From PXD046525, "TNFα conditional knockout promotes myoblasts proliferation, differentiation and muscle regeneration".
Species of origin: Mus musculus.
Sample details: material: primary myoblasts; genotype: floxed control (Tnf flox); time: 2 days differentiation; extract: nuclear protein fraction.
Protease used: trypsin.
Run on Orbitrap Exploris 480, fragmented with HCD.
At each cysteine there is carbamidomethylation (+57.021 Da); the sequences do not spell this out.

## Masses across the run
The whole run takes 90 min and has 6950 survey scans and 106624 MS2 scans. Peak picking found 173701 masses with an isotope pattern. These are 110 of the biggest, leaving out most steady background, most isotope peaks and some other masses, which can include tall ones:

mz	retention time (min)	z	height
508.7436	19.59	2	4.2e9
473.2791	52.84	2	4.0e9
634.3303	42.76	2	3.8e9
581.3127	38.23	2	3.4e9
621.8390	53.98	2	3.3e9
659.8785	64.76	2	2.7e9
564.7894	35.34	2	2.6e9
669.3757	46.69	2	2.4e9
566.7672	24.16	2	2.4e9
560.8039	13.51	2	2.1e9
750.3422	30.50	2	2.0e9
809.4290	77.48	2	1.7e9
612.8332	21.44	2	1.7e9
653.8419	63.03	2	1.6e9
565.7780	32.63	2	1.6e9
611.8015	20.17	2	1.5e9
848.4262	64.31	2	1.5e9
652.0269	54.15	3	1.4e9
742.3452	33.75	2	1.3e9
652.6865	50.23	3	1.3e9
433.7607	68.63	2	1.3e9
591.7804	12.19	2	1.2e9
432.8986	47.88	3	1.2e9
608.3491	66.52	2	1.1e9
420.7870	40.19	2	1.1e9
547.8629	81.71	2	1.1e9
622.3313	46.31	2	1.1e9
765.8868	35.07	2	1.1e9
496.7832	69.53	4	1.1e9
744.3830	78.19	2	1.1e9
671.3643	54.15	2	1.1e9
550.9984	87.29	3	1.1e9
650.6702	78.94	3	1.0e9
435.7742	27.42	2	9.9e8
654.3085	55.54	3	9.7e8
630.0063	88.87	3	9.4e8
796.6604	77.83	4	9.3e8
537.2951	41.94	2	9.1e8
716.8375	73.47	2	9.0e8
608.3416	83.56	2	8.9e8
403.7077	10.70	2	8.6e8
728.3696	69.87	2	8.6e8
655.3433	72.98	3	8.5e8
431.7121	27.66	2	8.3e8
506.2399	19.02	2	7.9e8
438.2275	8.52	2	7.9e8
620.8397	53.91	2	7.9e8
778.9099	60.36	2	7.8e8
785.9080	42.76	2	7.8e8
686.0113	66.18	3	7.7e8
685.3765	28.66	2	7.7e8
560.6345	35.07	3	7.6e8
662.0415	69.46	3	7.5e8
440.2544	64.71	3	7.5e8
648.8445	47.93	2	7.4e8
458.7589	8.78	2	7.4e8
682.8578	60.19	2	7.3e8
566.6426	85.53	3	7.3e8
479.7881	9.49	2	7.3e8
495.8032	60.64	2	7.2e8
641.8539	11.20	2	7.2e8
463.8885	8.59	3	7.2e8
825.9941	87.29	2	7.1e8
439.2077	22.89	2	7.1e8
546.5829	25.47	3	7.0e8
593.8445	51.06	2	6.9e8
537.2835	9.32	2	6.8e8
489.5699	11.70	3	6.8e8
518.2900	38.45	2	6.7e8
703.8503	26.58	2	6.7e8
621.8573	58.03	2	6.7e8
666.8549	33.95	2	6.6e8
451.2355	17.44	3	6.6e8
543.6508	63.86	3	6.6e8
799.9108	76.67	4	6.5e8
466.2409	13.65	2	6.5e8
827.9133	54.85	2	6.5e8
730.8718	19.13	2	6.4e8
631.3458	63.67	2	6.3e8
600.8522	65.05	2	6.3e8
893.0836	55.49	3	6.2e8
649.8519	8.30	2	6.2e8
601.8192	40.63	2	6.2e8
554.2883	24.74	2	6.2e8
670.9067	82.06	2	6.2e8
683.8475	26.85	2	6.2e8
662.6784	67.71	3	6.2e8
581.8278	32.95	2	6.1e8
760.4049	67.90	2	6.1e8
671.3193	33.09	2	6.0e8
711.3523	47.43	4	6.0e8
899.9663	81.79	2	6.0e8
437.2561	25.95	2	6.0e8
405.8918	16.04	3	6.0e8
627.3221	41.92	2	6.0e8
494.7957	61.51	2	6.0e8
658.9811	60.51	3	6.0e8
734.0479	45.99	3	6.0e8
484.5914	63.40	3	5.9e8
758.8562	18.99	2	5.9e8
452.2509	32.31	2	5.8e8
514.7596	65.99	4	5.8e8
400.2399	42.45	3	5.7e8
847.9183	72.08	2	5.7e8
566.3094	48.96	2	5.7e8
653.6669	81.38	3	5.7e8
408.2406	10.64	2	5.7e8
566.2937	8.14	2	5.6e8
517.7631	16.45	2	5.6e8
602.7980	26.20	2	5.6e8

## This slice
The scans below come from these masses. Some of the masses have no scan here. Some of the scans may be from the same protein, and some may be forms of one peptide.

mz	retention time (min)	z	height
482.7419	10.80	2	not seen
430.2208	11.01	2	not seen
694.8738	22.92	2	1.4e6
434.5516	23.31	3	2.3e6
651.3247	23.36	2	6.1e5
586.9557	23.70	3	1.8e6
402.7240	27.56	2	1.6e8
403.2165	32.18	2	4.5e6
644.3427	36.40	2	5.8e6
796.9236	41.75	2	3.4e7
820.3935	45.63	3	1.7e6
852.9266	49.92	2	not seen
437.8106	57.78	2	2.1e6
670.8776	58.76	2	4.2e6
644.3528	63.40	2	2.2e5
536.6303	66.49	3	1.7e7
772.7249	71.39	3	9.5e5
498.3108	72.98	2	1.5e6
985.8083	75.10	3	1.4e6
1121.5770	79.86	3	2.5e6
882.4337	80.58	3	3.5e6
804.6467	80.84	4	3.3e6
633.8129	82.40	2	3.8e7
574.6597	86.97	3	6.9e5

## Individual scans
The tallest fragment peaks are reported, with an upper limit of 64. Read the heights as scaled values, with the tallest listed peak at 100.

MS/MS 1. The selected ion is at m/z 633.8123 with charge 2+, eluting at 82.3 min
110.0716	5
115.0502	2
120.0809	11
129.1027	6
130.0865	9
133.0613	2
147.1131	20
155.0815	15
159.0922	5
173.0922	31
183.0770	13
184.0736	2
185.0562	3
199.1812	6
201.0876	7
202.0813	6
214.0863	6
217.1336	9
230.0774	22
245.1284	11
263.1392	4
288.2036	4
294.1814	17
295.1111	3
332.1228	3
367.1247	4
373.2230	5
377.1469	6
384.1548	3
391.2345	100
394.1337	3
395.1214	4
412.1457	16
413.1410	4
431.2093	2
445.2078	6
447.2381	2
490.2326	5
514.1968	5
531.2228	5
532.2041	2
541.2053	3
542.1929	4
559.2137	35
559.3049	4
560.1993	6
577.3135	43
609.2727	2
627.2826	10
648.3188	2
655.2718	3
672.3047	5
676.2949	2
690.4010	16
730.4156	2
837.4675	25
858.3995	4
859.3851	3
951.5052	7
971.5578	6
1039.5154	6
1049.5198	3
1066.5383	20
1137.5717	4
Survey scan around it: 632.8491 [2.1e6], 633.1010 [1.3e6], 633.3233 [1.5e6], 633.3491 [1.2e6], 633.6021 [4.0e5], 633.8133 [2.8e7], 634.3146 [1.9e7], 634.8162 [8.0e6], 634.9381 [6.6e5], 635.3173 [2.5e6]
Ions assigned: {"120.0809": "imm. F", "129.1027": "y1-H2O", "130.0865": "y1-NH3", "147.1131": "y1", "159.0922": "imm. W", "173.0922": "a2", "183.0770": "b2-H2O", "201.0876": "b2", "202.0813": "internal N[+0.9840]N-CO", "217.1336": "internal PF-CO", "230.0774": "internal N[+0.9840]N", "245.1284": "internal PF", "294.1814": "y2", "373.2230": "y3-H2O", "377.1469": "internal N[+0.9840]NF", "391.2345": "y3", "412.1457": "b4-H2O", "431.2093": "internal WPF", "447.2381": "internal FLW", "490.2326": "internal N[+0.9840]NFL", "559.2137": "b5-H2O", "559.3049": "y4-H2O", "560.1993": "b5-NH3", "577.3135": "y4", "672.3047": "b6-H2O", "690.4010": "y5", "837.4675": "y6", "951.5052": "y7", "1049.5198": "y8-NH3", "1066.5383": "y8", "1137.5717": "y9"}
Best match: EAN[+0.9840]NFLWPFK
Reliability: confident

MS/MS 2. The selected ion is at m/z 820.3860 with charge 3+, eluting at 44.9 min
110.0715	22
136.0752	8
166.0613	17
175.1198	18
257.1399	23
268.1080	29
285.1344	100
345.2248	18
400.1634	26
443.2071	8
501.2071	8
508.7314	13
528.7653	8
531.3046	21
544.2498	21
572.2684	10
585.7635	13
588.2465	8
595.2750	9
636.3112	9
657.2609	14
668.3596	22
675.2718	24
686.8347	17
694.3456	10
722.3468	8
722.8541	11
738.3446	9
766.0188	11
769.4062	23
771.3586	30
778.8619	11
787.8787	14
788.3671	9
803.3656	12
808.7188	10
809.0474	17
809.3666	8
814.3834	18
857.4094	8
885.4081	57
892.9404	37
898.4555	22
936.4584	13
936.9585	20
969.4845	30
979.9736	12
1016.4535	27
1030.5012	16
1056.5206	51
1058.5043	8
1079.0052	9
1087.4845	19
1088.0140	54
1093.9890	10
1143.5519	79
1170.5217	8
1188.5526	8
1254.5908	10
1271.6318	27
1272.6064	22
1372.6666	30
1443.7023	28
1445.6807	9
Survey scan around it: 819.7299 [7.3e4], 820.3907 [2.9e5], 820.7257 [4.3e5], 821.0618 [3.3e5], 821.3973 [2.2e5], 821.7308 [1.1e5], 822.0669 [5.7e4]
Ions assigned: {"110.0715": "imm. H", "175.1198": "y1", "257.1399": "a2", "285.1344": "b2", "345.2248": "y3", "400.1634": "b3", "443.2071": "b8^2", "501.2071": "b4", "508.7314": "b9^2", "528.7653": "y9^2", "531.3046": "y4", "544.2498": "b10^2", "585.7635": "b11-H2O^2", "588.2465": "b5", "636.3112": "y11^2", "657.2609": "b6-H2O", "668.3596": "y5", "675.2718": "b6", "686.8347": "y12^2", "722.3468": "y13^2", "722.8541": "y13^2+i", "769.4062": "y6", "771.3586": "y21^3", "778.8619": "y14-H2O^2", "787.8787": "y14^2", "814.3834": "p-H2O^3", "885.4081": "b8", "892.9404": "y16^2", "898.4555": "y7", "936.4584": "y17^2", "936.9585": "y17^2+i", "969.4845": "y8", "979.9736": "y18^2", "1016.4535": "b9", "1030.5012": "y19^2", "1056.5206": "y9", "1079.0052": "y20-H2O^2", "1087.4845": "b10", "1088.0140": "y20^2", "1143.5519": "y10", "1170.5217": "b11-H2O", "1188.5526": "b11", "1254.5908": "y11-NH3", "1271.6318": "y11", "1372.6666": "y12", "1443.7023": "y13"}
Best match: FHDTSSPLMATQSSAETHWAVR
Reliability: confident

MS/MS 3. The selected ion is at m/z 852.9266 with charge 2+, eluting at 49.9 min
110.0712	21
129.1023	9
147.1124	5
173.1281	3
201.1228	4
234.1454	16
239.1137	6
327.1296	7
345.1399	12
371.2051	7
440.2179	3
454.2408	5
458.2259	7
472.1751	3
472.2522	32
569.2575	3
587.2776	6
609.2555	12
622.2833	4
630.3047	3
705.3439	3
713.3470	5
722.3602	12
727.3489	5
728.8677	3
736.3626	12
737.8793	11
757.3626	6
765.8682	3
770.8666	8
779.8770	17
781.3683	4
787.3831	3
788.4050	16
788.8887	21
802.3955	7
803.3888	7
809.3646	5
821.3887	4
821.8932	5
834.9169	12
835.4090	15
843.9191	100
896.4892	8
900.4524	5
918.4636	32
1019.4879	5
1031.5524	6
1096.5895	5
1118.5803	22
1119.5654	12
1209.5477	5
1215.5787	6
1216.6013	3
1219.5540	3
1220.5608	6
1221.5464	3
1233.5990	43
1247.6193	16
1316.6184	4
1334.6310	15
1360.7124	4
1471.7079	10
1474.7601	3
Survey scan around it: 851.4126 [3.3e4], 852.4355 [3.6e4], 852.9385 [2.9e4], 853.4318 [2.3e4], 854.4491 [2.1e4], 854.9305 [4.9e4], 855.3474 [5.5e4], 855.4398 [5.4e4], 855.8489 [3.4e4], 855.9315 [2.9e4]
Ions assigned: {"110.0712": "imm. H", "129.1023": "y1-H2O", "147.1124": "y1", "173.1281": "internal SL-CO", "201.1228": "internal SL", "234.1454": "y2", "239.1137": "internal TH", "327.1296": "b3-H2O", "345.1399": "b3", "371.2051": "y3", "440.2179": "b4-H2O", "454.2408": "y4-H2O", "458.2259": "b4", "472.2522": "y4", "569.2575": "y5-H2O", "587.2776": "y5", "609.2555": "b5", "727.3489": "b13-H2O^2", "728.8677": "y13-H2O^2", "736.3626": "b13^2", "737.8793": "y13^2", "770.8666": "b14-H2O^2", "779.8770": "b14^2", "781.3683": "a7", "788.4050": "y14^2", "809.3646": "b7", "843.9191": "p-H2O^2", "896.4892": "y8", "1019.4879": "b9", "1096.5895": "y10", "1118.5803": "b10", "1215.5787": "b11-H2O", "1233.5990": "b11", "1247.6193": "y11", "1316.6184": "b12-H2O", "1334.6310": "b12", "1360.7124": "y12", "1471.7079": "b13", "1474.7601": "y13"}
Best match: ETNLESLPLVDTHSK with a sodium ion in place of a proton (+21.982 Da); the site is not settled
Reliability: fairly confident

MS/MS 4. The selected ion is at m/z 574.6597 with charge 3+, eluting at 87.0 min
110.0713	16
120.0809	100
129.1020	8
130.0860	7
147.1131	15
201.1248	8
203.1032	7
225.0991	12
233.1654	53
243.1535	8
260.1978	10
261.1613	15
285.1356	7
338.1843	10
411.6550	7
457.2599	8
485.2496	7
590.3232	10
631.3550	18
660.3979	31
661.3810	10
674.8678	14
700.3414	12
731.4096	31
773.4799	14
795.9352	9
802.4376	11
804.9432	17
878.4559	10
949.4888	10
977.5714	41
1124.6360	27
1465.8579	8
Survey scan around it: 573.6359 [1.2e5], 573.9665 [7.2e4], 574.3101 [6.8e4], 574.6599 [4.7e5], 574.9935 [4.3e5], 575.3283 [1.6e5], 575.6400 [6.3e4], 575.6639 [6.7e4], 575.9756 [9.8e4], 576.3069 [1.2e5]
Ions assigned: {"110.0713": "imm. H", "120.0809": "imm. F", "129.1020": "y1-H2O", "130.0860": "y1-NH3", "147.1131": "y1", "201.1248": "internal LS", "225.0991": "internal SH", "233.1654": "a2", "243.1535": "b2-H2O", "260.1978": "y2", "261.1613": "b2", "285.1356": "internal HF", "338.1843": "internal LSH", "485.2496": "internal FLSH", "631.3550": "y11^2", "660.3979": "y6", "674.8678": "y12^2", "731.4096": "y13^2", "773.4799": "y7", "795.9352": "y14-H2O^2", "802.4376": "b7", "804.9432": "y14^2", "949.4888": "b8", "977.5714": "y9", "1124.6360": "y10"}
Best match: LFLSHFGFLSLEALK
Reliability: confident

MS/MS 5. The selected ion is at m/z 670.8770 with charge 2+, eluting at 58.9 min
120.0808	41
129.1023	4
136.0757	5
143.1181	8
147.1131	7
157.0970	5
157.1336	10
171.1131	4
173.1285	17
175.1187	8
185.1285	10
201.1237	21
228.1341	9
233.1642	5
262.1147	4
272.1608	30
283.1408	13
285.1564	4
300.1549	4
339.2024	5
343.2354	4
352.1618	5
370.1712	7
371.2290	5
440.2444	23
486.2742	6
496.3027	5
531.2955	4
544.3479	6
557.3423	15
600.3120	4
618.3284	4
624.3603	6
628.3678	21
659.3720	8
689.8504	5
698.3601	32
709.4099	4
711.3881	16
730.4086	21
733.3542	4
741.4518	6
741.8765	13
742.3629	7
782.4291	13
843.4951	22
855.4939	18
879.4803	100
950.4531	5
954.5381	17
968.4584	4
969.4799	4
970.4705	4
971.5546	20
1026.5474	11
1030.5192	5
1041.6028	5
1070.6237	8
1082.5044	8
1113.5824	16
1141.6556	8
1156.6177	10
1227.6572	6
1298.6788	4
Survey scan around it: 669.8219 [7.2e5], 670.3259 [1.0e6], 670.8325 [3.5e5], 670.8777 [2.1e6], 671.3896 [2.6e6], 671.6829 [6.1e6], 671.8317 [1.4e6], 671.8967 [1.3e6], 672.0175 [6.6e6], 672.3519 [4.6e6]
Ions assigned: {"129.1023": "y1-H2O", "147.1131": "y1", "157.1336": "a2", "185.1285": "b2", "272.1608": "a3", "300.1549": "b3", "371.2290": "y7^2", "628.3678": "y6", "741.4518": "y7", "855.4939": "y8", "1041.6028": "y10", "1156.6177": "y11", "1227.6572": "y12"}
Best match: IADSVNLPLDGVK
Reliability: confident
Likely also present: VGLNFSPGQSFPASQAHLR, 3+, precursor 671.68. Ions: b2 157.0970, y1 175.1187, y4 496.3027, b5 531.2955, b6 618.3284, y5 624.3603, y6 711.3881, y7 782.4291, y8 879.4803, y9 1026.5474, y10 1113.5824

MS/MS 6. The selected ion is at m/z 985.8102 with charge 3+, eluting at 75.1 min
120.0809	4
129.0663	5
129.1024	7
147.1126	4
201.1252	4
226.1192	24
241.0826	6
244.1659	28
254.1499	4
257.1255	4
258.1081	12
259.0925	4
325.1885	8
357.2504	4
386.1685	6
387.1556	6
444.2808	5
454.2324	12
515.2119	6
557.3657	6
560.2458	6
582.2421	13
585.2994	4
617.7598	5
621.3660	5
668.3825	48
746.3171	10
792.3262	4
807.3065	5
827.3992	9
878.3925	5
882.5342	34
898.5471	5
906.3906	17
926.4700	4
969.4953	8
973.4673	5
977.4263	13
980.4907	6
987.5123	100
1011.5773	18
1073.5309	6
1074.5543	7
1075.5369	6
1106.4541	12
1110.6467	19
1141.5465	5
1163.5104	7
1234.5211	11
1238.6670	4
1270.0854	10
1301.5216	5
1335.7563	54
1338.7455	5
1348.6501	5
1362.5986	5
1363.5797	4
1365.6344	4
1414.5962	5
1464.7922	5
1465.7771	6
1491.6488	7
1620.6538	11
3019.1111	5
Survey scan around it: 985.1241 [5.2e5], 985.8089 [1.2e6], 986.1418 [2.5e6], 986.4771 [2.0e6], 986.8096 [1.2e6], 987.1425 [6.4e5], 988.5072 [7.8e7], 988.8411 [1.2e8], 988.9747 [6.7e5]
Ions assigned: {"129.0663": "internal GA", "129.1024": "y1-H2O", "147.1126": "y1", "201.1252": "internal LS", "226.1192": "internal PQ", "241.0826": "internal EE-H2O", "244.1659": "y2", "257.1255": "internal GAQ", "258.1081": "internal QE", "259.0925": "internal EE", "325.1885": "internal PQV", "357.2504": "y3", "386.1685": "internal EGAQ", "444.2808": "y4", "454.2324": "internal EPQV", "557.3657": "y5", "560.2458": "b5", "668.3825": "y12^2", "807.3065": "b7", "882.5342": "y8", "906.3906": "b8", "977.4263": "b9", "1011.5773": "y9", "1106.4541": "b10", "1110.6467": "y10", "1234.5211": "b12", "1335.7563": "y12", "1362.5986": "b13", "1464.7922": "y13", "1620.6538": "b15"}
Best match: NPQGYSCVAEGAQEEPQVEPLDLSLPK
Reliability: confident

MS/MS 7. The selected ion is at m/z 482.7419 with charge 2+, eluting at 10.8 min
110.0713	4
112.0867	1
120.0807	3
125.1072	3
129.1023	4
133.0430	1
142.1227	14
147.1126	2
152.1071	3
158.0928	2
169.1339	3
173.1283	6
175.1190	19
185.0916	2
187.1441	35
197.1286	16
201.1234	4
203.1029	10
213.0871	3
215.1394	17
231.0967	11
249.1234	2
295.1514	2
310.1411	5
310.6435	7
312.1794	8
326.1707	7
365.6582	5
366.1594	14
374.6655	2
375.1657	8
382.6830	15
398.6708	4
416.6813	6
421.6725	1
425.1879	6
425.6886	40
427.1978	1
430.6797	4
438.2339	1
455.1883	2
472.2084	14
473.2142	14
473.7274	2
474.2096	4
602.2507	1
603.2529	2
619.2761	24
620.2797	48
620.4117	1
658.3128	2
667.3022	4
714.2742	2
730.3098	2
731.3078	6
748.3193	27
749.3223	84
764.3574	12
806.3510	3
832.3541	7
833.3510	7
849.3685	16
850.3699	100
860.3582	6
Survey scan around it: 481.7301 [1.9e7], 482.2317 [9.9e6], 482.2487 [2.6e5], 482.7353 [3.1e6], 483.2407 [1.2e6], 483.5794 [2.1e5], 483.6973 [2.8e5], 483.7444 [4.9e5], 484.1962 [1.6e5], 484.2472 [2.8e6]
Ions assigned: {"129.1023": "y1-H2O", "147.1126": "y1", "173.1283": "a2", "201.1234": "b2", "382.6830": "y6^2", "438.2339": "y3", "667.3022": "y5", "764.3574": "y6"}
Best match: LSPNDQYK
Reliability: fairly confident
Likely also present: ITEFCHR, 2+, precursor 481.73. Ions: y1 175.1190, b2 215.1394, y2 312.1794, y3 472.2084, y4 619.2761, y5 748.3193, y6 849.3685

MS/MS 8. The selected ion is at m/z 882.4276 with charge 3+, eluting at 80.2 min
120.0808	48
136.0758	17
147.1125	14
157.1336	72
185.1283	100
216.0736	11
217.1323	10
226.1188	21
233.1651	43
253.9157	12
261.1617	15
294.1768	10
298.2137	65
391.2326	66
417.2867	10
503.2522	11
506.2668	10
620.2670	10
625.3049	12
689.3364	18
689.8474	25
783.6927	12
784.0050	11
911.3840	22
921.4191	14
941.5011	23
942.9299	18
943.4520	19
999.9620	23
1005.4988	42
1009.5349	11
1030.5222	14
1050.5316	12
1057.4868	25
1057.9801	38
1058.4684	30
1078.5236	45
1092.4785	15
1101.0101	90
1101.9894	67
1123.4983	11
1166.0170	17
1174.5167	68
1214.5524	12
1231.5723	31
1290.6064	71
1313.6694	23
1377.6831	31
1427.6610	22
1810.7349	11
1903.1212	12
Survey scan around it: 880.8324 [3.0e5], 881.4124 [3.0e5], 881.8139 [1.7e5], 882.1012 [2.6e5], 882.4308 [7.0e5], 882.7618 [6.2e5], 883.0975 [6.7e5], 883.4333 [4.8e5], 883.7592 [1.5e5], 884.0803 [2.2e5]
Ions assigned: {"120.0808": "imm. F", "147.1125": "y1", "157.1336": "a2", "185.1283": "b2", "233.1651": "internal LF-CO", "261.1617": "internal LF", "294.1768": "y2", "298.2137": "b3", "391.2326": "y3", "506.2668": "y4", "942.9299": "y16^2", "999.9620": "y17^2", "1057.4868": "y18^2", "1057.9801": "y18^2+i", "1078.5236": "y9", "1092.4785": "y19-NH3^2", "1101.0101": "y19^2", "1166.0170": "y20-NH3^2", "1174.5167": "y20^2", "1290.6064": "y11", "1427.6610": "y12"}
Best match: ALLFSN[+0.9840]NSQELHPDPFQAEDPFK
Reliability: fairly confident
Lower-ranked matches: ALLFSNN[+0.9840]SQELHPDPFQAEDPFK - doubtful
Too few site-determining ions to place the modification firmly.

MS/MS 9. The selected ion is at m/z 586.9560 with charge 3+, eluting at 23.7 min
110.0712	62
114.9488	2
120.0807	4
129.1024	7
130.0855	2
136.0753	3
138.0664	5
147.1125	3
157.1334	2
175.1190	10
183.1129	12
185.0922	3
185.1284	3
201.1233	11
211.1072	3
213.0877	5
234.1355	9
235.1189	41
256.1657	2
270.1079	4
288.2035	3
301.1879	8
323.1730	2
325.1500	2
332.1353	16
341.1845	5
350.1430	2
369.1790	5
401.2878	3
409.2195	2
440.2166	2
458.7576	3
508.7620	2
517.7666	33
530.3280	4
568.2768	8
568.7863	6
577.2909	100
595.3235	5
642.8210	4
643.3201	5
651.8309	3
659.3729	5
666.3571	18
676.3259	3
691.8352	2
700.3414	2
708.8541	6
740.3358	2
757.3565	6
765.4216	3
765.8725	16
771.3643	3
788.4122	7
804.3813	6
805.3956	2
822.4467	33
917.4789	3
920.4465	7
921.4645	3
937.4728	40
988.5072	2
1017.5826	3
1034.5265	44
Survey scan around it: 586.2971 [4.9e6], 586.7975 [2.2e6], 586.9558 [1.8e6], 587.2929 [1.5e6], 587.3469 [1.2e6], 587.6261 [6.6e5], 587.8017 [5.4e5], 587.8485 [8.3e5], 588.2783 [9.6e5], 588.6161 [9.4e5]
Ions assigned: {"175.1190": "y1", "201.1233": "a2", "211.1072": "b2-H2O", "288.2035": "y2", "325.1500": "b3-H2O", "401.2878": "y3", "458.7576": "y7^2", "530.3280": "y4", "642.8210": "y10-H2O^2", "643.3201": "y10-NH3^2", "651.8309": "y10^2", "659.3729": "y5", "700.3414": "y11-NH3^2", "708.8541": "y11^2", "757.3565": "y12-NH3^2", "765.8725": "y12^2", "788.4122": "y6"}
Best match: EVNNQEEKEEELLR
Reliability: fairly confident
Likely also present: HPDGVASVSFR, 2+, precursor 586.30. Ions: b2 235.1189, y3 409.2195, y5 595.3235, y6 666.3571, y7 765.4216, y8 822.4467, y9 937.4728, y10 1034.5265

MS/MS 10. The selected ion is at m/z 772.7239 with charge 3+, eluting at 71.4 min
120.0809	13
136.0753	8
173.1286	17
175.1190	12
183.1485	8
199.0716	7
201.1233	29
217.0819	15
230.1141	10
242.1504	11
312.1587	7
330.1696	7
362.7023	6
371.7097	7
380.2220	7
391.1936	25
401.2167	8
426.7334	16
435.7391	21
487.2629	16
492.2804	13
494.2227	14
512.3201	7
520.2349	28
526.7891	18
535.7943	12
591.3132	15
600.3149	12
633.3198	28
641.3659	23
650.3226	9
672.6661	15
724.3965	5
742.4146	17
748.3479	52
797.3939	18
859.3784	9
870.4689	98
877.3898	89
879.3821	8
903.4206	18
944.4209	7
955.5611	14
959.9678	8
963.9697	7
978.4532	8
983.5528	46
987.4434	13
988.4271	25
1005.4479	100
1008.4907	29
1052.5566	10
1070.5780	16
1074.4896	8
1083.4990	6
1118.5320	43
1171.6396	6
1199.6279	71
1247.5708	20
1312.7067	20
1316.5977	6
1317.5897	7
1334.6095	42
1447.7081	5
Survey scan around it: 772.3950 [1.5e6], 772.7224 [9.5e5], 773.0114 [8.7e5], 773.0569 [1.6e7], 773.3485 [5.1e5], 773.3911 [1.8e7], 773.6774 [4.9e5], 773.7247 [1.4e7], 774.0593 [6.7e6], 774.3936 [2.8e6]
Ions assigned: {"136.0753": "imm. Y", "173.1286": "a2", "201.1233": "b2", "748.3479": "b13-NH3^2", "903.4206": "y15^2", "959.9678": "y16^2", "1008.4907": "y17^2"}
Best match: SLVPLGEYQCHVEACLQLAK isolated at M+1
Reliability: tentative

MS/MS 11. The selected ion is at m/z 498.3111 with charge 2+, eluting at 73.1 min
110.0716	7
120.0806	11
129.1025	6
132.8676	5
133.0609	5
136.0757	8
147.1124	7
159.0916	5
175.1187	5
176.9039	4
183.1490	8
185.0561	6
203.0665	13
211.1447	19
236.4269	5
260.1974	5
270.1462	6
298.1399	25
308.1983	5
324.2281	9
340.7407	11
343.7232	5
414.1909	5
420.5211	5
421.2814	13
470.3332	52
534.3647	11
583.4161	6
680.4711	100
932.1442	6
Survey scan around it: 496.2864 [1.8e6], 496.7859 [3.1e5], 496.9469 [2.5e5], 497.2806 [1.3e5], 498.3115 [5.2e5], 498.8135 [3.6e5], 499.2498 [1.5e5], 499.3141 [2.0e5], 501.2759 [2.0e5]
Ions assigned: {"129.1025": "y1-H2O", "147.1124": "y1", "183.1490": "internal IP-CO", "185.0561": "b2-H2O", "203.0665": "b2", "211.1447": "internal IP", "260.1974": "y2", "298.1399": "b3-H2O", "308.1983": "internal PLP", "324.2281": "internal IPL", "340.7407": "y6^2", "421.2814": "internal IPLP", "470.3332": "y4", "534.3647": "internal PLPII", "583.4161": "y5", "680.4711": "y6"}
Best match: DSIPLPIIK
Reliability: confident

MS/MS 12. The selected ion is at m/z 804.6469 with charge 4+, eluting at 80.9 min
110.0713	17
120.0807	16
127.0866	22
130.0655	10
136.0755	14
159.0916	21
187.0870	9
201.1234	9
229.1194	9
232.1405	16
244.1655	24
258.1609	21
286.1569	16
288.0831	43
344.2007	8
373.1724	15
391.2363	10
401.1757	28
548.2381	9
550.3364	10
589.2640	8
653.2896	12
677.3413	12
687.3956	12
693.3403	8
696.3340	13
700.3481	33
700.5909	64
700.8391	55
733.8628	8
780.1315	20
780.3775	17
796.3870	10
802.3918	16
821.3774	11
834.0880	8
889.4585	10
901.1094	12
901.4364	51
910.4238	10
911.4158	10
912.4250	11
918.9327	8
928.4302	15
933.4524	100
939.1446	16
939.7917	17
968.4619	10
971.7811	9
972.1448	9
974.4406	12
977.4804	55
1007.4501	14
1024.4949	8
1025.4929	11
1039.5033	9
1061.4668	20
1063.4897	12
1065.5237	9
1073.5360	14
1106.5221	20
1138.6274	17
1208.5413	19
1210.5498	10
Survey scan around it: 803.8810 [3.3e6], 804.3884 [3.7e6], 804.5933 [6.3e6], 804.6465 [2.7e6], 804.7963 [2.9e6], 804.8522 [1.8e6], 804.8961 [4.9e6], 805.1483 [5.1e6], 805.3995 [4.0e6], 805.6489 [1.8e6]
Ions assigned: {"110.0713": "imm. H", "120.0807": "imm. F", "136.0755": "imm. Y", "159.0916": "imm. W", "258.1609": "a2", "286.1569": "b2", "344.2007": "y5^2", "401.1757": "b3", "550.3364": "y4", "687.3956": "y5", "796.3870": "y20^3", "834.0880": "y21^3", "889.4585": "y7", "901.4364": "y23^3", "939.1446": "y24^3", "977.4804": "y25^3", "1039.5033": "y26^3"}
Best match: VWDLSDIDKDGHLDRDEFAVAMHLVYR
Reliability: fairly confident

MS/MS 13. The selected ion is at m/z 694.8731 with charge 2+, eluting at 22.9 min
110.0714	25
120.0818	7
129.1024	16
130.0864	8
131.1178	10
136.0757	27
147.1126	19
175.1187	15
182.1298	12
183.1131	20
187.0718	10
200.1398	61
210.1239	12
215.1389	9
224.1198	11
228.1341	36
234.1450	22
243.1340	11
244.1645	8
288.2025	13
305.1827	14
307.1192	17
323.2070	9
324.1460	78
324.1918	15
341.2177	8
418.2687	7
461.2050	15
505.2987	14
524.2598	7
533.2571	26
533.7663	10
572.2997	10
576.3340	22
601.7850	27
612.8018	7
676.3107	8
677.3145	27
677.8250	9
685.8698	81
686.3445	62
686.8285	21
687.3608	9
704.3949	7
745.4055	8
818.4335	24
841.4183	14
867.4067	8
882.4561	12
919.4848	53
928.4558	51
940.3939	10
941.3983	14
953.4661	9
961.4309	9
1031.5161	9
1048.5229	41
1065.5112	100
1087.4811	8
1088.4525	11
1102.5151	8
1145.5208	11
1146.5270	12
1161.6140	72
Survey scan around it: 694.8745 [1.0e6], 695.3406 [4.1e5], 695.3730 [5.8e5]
Ions assigned: {"129.1024": "y1-H2O", "130.0864": "y1-NH3", "147.1126": "y1", "200.1398": "a2", "210.1239": "b2-H2O", "215.1389": "internal LE-CO", "228.1341": "b2", "234.1450": "y2", "243.1340": "internal LE", "305.1827": "y3", "323.2070": "b3-H2O", "324.1918": "b3-NH3", "341.2177": "b3", "418.2687": "y4", "505.2987": "y5", "572.2997": "y11-H2O^2", "576.3340": "y6", "685.8698": "p-H2O^2", "687.3608": "y7-NH3", "704.3949": "y7", "818.4335": "y8", "919.4848": "y9", "953.4661": "b9-H2O", "1048.5229": "y10", "1161.6140": "y11"}
Best match: QVLETNQASLASK
Reliability: confident

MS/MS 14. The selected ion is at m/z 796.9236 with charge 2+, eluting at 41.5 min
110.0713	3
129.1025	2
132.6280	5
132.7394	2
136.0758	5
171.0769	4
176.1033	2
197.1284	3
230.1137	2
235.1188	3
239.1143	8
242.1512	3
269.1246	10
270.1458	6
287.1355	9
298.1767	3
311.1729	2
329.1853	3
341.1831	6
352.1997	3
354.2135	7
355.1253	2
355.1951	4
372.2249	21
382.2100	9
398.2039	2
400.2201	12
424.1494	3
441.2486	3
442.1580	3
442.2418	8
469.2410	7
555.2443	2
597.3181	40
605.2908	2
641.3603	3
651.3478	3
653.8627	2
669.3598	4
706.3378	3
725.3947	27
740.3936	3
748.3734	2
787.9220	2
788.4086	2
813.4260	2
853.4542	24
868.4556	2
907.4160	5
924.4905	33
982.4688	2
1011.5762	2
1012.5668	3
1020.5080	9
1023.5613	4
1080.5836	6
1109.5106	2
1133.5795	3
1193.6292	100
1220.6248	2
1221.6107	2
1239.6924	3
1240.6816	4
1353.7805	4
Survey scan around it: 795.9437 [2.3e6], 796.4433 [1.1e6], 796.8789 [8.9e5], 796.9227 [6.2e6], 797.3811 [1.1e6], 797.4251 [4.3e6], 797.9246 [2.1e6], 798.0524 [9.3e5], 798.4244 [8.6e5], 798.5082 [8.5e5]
Ions assigned: no assignments
Best match: no peptide assigned

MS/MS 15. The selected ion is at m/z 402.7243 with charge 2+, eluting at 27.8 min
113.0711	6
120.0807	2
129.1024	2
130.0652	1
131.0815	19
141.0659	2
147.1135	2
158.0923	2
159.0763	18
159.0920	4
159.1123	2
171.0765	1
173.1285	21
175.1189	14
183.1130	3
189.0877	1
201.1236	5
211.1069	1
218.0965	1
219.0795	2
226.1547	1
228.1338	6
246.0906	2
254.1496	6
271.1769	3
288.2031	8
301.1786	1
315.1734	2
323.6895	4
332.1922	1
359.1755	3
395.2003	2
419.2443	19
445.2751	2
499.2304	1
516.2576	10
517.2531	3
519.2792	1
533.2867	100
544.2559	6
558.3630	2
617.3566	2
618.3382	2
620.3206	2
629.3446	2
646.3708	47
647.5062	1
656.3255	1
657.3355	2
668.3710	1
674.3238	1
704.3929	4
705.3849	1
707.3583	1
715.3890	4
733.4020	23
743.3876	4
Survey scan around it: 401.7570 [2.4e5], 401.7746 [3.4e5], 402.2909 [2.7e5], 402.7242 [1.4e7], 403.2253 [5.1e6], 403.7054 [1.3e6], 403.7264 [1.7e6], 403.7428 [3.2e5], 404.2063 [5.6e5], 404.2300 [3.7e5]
Ions assigned: {"131.0815": "a2", "141.0659": "b2-H2O", "158.0923": "y1-NH3", "159.0763": "b2", "173.1285": "internal SI-CO", "175.1189": "y1", "183.1130": "internal SI-H2O", "201.1236": "internal SI", "218.0965": "internal NM-CO", "228.1338": "internal IN", "246.0906": "internal NM", "254.1496": "b3-H2O", "271.1769": "y2-NH3", "288.2031": "y2", "315.1734": "y5-NH3^2", "323.6895": "y5^2", "359.1755": "internal INM", "419.2443": "y3", "499.2304": "b5-H2O", "516.2576": "y4-NH3", "533.2867": "y4", "629.3446": "y5-NH3", "646.3708": "y5", "715.3890": "y6-H2O", "733.4020": "y6"}
Best match: ASINMLR
Reliability: confident

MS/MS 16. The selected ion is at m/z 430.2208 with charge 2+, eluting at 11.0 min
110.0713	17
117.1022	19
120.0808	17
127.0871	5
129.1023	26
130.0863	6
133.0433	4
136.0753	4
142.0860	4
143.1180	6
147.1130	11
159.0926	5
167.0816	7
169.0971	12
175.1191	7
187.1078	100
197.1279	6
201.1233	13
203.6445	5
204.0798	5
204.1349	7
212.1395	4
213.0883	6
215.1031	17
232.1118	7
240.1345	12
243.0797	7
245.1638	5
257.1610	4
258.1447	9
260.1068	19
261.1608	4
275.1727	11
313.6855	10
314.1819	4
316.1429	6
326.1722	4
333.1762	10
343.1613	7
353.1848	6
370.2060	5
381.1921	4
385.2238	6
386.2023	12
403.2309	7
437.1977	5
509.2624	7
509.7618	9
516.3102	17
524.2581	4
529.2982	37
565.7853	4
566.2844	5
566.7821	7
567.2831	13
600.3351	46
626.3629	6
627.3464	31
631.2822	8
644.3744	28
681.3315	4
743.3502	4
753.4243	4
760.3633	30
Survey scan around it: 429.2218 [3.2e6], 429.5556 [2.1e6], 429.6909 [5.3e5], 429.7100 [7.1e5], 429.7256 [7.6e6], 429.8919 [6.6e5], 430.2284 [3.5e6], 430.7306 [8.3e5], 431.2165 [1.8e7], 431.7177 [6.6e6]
Ions assigned: {"129.1023": "y1-H2O", "130.0863": "y1-NH3", "133.0433": "imm. C(cam)", "147.1130": "y1", "187.1078": "y2-NH3", "204.1349": "y2", "232.1118": "a2", "260.1068": "b2", "326.1722": "internal PVE", "333.1762": "y3", "529.2982": "y5", "600.3351": "y6", "760.3633": "y7"}
Best match: VCAPVEGK
Reliability: confident

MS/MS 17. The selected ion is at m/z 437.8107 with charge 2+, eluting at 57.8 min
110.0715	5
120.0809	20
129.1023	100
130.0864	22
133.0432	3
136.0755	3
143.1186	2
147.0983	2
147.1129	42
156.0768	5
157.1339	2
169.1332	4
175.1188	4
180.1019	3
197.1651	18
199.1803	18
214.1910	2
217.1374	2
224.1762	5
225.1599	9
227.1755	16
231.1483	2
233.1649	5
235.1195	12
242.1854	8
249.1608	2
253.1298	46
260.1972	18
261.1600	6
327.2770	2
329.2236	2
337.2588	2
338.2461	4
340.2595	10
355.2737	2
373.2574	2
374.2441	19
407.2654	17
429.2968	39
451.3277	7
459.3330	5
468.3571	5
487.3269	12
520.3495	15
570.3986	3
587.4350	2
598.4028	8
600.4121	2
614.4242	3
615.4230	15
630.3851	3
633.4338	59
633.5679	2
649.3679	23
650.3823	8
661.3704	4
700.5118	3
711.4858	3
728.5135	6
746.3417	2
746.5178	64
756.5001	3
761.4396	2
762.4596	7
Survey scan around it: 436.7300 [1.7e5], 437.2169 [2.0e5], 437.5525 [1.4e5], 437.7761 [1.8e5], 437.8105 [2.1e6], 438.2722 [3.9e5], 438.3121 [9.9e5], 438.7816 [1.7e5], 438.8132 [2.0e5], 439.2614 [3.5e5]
Ions assigned: {"120.0809": "imm. F", "129.1023": "y1-H2O", "130.0864": "y1-NH3", "147.1129": "y1", "199.1803": "internal LL-CO", "214.1910": "a2", "224.1762": "b2-H2O", "225.1599": "b2-NH3", "227.1755": "internal LL", "233.1649": "internal LF-CO", "242.1854": "b2", "260.1972": "y2", "261.1600": "internal LF", "327.2770": "a3", "337.2588": "b3-H2O", "338.2461": "b3-NH3", "340.2595": "internal LLL", "355.2737": "b3", "374.2441": "internal LLF", "407.2654": "y3", "429.2968": "p-NH3^2", "451.3277": "b4-NH3", "468.3571": "b4", "487.3269": "internal LLLF", "520.3495": "y4", "598.4028": "b5-NH3", "615.4230": "b5", "633.4338": "y5", "700.5118": "a6", "711.4858": "b6-NH3", "728.5135": "b6", "746.5178": "y6"}
Best match: KLLLFLK
Reliability: confident

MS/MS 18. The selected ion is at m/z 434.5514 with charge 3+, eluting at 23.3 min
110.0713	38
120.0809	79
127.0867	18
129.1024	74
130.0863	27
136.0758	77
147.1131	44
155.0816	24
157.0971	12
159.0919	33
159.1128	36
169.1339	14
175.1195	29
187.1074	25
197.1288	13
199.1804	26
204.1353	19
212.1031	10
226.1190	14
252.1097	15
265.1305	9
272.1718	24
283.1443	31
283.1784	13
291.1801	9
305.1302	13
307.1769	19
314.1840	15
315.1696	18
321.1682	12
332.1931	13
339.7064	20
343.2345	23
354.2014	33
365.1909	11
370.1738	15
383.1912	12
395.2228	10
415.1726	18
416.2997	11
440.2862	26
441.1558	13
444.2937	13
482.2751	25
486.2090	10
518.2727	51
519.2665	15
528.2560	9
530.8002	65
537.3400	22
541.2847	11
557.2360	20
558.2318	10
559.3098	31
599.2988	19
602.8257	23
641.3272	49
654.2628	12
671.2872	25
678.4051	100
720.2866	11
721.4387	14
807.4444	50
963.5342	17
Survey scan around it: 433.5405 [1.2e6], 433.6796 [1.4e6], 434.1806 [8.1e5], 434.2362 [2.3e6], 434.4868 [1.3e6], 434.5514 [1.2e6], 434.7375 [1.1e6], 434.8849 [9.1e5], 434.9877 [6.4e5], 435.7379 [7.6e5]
Ions assigned: {"110.0713": "imm. H", "129.1024": "y1-H2O", "130.0863": "y1-NH3", "136.0758": "imm. Y", "147.1131": "y1", "159.0919": "imm. W", "187.1074": "y2-NH3", "204.1353": "y2", "314.1840": "y3-H2O", "315.1696": "y3-NH3", "332.1931": "y3", "486.2090": "b4", "518.2727": "y4", "654.2628": "b6-NH3", "671.2872": "b6"}
Best match: GQHYANIWQGK
Reliability: confident
Likely also present: VSGPGVEPHGVLR, 3+, precursor 435.24. Ions: y1 175.1195, y4 444.2937, y6 678.4051, y7 807.4444, y9 963.5342

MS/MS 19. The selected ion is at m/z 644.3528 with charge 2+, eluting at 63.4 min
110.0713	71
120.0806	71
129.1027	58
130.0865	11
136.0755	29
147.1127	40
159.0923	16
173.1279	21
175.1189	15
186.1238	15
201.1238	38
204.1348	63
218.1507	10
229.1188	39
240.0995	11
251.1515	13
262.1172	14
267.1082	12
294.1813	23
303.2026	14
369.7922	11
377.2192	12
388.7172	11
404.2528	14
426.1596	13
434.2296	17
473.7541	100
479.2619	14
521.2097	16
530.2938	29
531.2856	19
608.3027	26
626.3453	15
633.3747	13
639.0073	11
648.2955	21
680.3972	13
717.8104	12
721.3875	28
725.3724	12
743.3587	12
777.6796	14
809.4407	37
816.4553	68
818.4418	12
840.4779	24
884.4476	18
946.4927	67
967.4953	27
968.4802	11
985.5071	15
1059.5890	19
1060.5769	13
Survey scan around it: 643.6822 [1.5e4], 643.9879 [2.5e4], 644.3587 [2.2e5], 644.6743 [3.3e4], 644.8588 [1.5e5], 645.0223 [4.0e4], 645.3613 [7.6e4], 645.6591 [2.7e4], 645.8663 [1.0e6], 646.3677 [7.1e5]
Ions assigned: {"110.0713": "imm. H", "129.1027": "y1-H2O", "130.0865": "y1-NH3", "136.0755": "imm. Y", "147.1127": "y1", "186.1238": "y2-H2O", "201.1238": "a2", "204.1348": "y2", "229.1188": "b2", "251.1515": "internal IH", "267.1082": "internal HE", "303.2026": "y3", "404.2528": "y4", "473.7541": "y8^2", "479.2619": "b4", "530.2938": "y9^2", "608.3027": "b5", "680.3972": "y6", "721.3875": "b6", "809.4407": "y7", "884.4476": "b7", "946.4927": "y8", "967.4953": "b8-H2O", "985.5071": "b8", "1059.5890": "y9"}
Best match: DLIHEIYTVGK
Reliability: confident

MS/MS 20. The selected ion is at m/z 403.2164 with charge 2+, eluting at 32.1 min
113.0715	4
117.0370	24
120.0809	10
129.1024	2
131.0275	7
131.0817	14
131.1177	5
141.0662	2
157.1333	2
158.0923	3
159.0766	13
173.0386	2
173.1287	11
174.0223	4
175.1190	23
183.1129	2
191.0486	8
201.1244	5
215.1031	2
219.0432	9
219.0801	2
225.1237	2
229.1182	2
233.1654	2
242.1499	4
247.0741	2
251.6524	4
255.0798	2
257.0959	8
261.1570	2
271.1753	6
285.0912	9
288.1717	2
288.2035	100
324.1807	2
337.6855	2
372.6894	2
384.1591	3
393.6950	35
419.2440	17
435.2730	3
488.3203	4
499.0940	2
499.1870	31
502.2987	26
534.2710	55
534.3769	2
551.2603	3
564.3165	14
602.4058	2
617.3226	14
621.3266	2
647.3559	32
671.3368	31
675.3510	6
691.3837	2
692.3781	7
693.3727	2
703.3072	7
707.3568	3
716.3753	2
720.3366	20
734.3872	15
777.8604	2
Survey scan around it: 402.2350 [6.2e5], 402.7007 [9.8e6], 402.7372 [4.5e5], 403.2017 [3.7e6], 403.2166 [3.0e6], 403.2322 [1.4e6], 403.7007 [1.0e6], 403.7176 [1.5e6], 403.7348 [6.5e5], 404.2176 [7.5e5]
Compared with scan 15, the neutral mass is about 0.98 Da heavier. The peaks in common include scan 15's b2, y1, y2 and y3. Shifted by that mass, divided by the ion's charge: scan 15's y4 to 534.2710, y5 to 647.3559, y5^2 to 324.1807, y6 to 734.3872.
Ions assigned: {"131.0817": "a2", "141.0662": "b2-H2O", "158.0923": "y1-NH3", "159.0766": "b2", "173.1287": "internal SI-CO", "175.1190": "y1", "183.1129": "internal SI-H2O", "201.1244": "internal SI", "219.0801": "internal N[+0.9840]M-CO", "229.1182": "internal IN[+0.9840]", "247.0741": "internal N[+0.9840]M", "271.1753": "y2-NH3", "288.2035": "y2", "324.1807": "y5^2", "419.2440": "y3", "534.2710": "y4", "647.3559": "y5", "716.3753": "y6-H2O", "734.3872": "y6"}
Best match: ASIN[+0.9840]MLR
Reliability: confident

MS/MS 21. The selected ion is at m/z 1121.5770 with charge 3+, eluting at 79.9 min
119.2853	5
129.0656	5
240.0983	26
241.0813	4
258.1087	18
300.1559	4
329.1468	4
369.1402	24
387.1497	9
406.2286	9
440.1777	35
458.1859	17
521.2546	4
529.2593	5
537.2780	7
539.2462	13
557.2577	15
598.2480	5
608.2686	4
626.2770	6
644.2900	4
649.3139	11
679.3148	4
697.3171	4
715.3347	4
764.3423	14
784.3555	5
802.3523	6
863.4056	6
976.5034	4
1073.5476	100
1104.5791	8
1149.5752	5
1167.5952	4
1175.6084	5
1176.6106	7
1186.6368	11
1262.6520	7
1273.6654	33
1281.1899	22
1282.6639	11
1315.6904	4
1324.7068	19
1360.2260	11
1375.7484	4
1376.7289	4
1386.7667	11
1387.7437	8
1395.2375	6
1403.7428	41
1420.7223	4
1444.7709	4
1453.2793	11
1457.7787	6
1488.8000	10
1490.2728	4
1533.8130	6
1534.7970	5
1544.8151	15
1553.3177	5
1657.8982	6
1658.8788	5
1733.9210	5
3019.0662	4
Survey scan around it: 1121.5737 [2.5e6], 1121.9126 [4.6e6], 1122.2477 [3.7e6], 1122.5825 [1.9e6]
Ions assigned: {"240.0983": "b2-H2O", "241.0813": "b2-NH3", "258.1087": "b2", "300.1559": "internal EAV", "329.1468": "internal QEA", "369.1402": "b3-H2O", "387.1497": "b3", "406.2286": "y4", "440.1777": "b4-H2O", "458.1859": "b4", "521.2546": "y5", "529.2593": "a5", "537.2780": "y10^2", "539.2462": "b5-H2O", "557.2577": "b5", "626.2770": "b6-H2O", "644.2900": "b6", "649.3139": "y6", "697.3171": "b7-H2O", "715.3347": "b7", "764.3423": "y7", "784.3555": "b8-H2O", "802.3523": "b8", "863.4056": "y8", "976.5034": "y9", "1073.5476": "y10", "1167.5952": "y23-NH3^2", "1186.6368": "y11", "1273.6654": "y12", "1281.1899": "y25^2", "1315.6904": "y26-H2O^2", "1324.7068": "y26^2", "1360.2260": "y27^2", "1386.7667": "y13", "1395.2375": "y28-NH3^2", "1403.7428": "y28^2", "1444.7709": "y29-NH3^2", "1453.2793": "y29^2", "1457.7787": "y14", "1488.8000": "y30^2", "1544.8151": "y15", "1553.3177": "y31^2", "1657.8982": "y16"}
Best match: EQEAVSASPIQQGGHSVISAISLPLVDQDGTTK
Reliability: confident

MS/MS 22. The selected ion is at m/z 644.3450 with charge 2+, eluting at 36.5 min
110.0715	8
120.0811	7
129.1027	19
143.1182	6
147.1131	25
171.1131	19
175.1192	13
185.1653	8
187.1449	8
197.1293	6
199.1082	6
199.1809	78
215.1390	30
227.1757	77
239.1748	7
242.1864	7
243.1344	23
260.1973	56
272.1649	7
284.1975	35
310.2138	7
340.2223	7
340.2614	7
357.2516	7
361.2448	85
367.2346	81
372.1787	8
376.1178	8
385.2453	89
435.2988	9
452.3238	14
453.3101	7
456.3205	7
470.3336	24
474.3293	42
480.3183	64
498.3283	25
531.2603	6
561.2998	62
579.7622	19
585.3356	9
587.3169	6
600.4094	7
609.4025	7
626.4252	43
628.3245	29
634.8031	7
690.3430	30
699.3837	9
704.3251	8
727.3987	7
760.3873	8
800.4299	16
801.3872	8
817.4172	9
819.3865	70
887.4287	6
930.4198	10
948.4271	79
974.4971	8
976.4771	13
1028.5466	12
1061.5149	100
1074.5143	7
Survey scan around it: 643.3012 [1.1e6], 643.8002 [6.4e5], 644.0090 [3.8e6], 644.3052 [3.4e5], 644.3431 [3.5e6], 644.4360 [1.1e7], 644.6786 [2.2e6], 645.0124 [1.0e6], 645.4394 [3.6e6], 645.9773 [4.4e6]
Ions assigned: {"175.1192": "y1", "199.1809": "a2", "227.1757": "b2", "340.2614": "b3", "372.1787": "internal LEE", "531.2603": "y9^2", "561.2998": "y5", "690.3430": "y6", "819.3865": "y7", "930.4198": "y8-H2O", "948.4271": "y8", "1061.5149": "y9"}
Best match: LLLEEEPTTSR
Reliability: confident

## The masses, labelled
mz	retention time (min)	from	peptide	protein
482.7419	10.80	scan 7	LSPNDQYK	Ndufa4l2
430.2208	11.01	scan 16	VCAPVEGK	Uimc1
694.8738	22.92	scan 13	QVLETNQASLASK	Zeb1
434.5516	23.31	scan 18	GQHYANIWQGK	Sumf1
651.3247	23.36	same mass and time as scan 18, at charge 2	GQHYANIWQGK	Sumf1
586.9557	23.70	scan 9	EVNNQEEKEEELLR	Uimc1
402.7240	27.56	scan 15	ASINMLR	Rpl7
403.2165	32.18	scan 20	ASIN[+0.9840]MLR	Rpl7
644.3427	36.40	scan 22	LLLEEEPTTSR	Uimc1
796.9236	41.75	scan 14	unassigned	-
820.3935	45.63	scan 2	FHDTSSPLMATQSSAETHWAVR	Eps15l1
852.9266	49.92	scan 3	ETNLESLPLVDTHSK with a sodium ion in place of a proton (+21.982 Da); the site is not settled	Vim
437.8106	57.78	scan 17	KLLLFLK	Bzw1 (or a close relative)
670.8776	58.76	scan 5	IADSVNLPLDGVK	Zeb1
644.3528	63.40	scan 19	DLIHEIYTVGK	Rpl7
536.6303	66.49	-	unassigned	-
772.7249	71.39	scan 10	SLVPLGEYQCHVEACLQLAK isolated at M+1 (uncertain)	Uimc1, if the peptide is right
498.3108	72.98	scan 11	DSIPLPIIK	Ralgapb
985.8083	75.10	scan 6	NPQGYSCVAEGAQEEPQVEPLDLSLPK	Zeb1
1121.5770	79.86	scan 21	EQEAVSASPIQQGGHSVISAISLPLVDQDGTTK	Zeb1
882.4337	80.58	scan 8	ALLFSN[+0.9840]NSQELHPDPFQAEDPFK (site uncertain)	Eps15l1
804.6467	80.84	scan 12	VWDLSDIDKDGHLDRDEFAVAMHLVYR	Eps15l1
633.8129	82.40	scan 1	EAN[+0.9840]NFLWPFK	Rpl7
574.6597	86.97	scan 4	LFLSHFGFLSLEALK	Ralgapb

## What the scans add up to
- Scans 1, 15, 19 and 20: 3 peptides of Large ribosomal subunit protein uL30 (Rpl7, P14148). These scans cover residues 150-156, 211-221 and 225-234 of its 270 residues.
- Scans 2, 8 and 12: 3 peptides of Epidermal growth factor receptor substrate 15-like 1 (Eps15l1, Q60902). These scans cover residues 103-124, 167-193 and 603-625 of its 907 residues.
- Scans 4 and 11: 2 peptides of Ral GTPase-activating protein subunit beta (Ralgapb, Q8BQZ4). These scans cover residues 102-110 and 1099-1113 of its 1484 residues.
- Scans 5, 6, 13 and 21: 4 peptides of Zinc finger E-box-binding homeobox 1 (Zeb1, Q64318). These scans cover residues 407-452, 592-604 and 693-719 of its 1117 residues.
- Scans 9, 16 and 22: 3 peptides of BRCA1-A complex subunit RAP80 (Uimc1, Q5U5Q9). These scans cover residues 98-111, 388-398 and 610-617 of its 727 residues. Scan 10 may belong here too.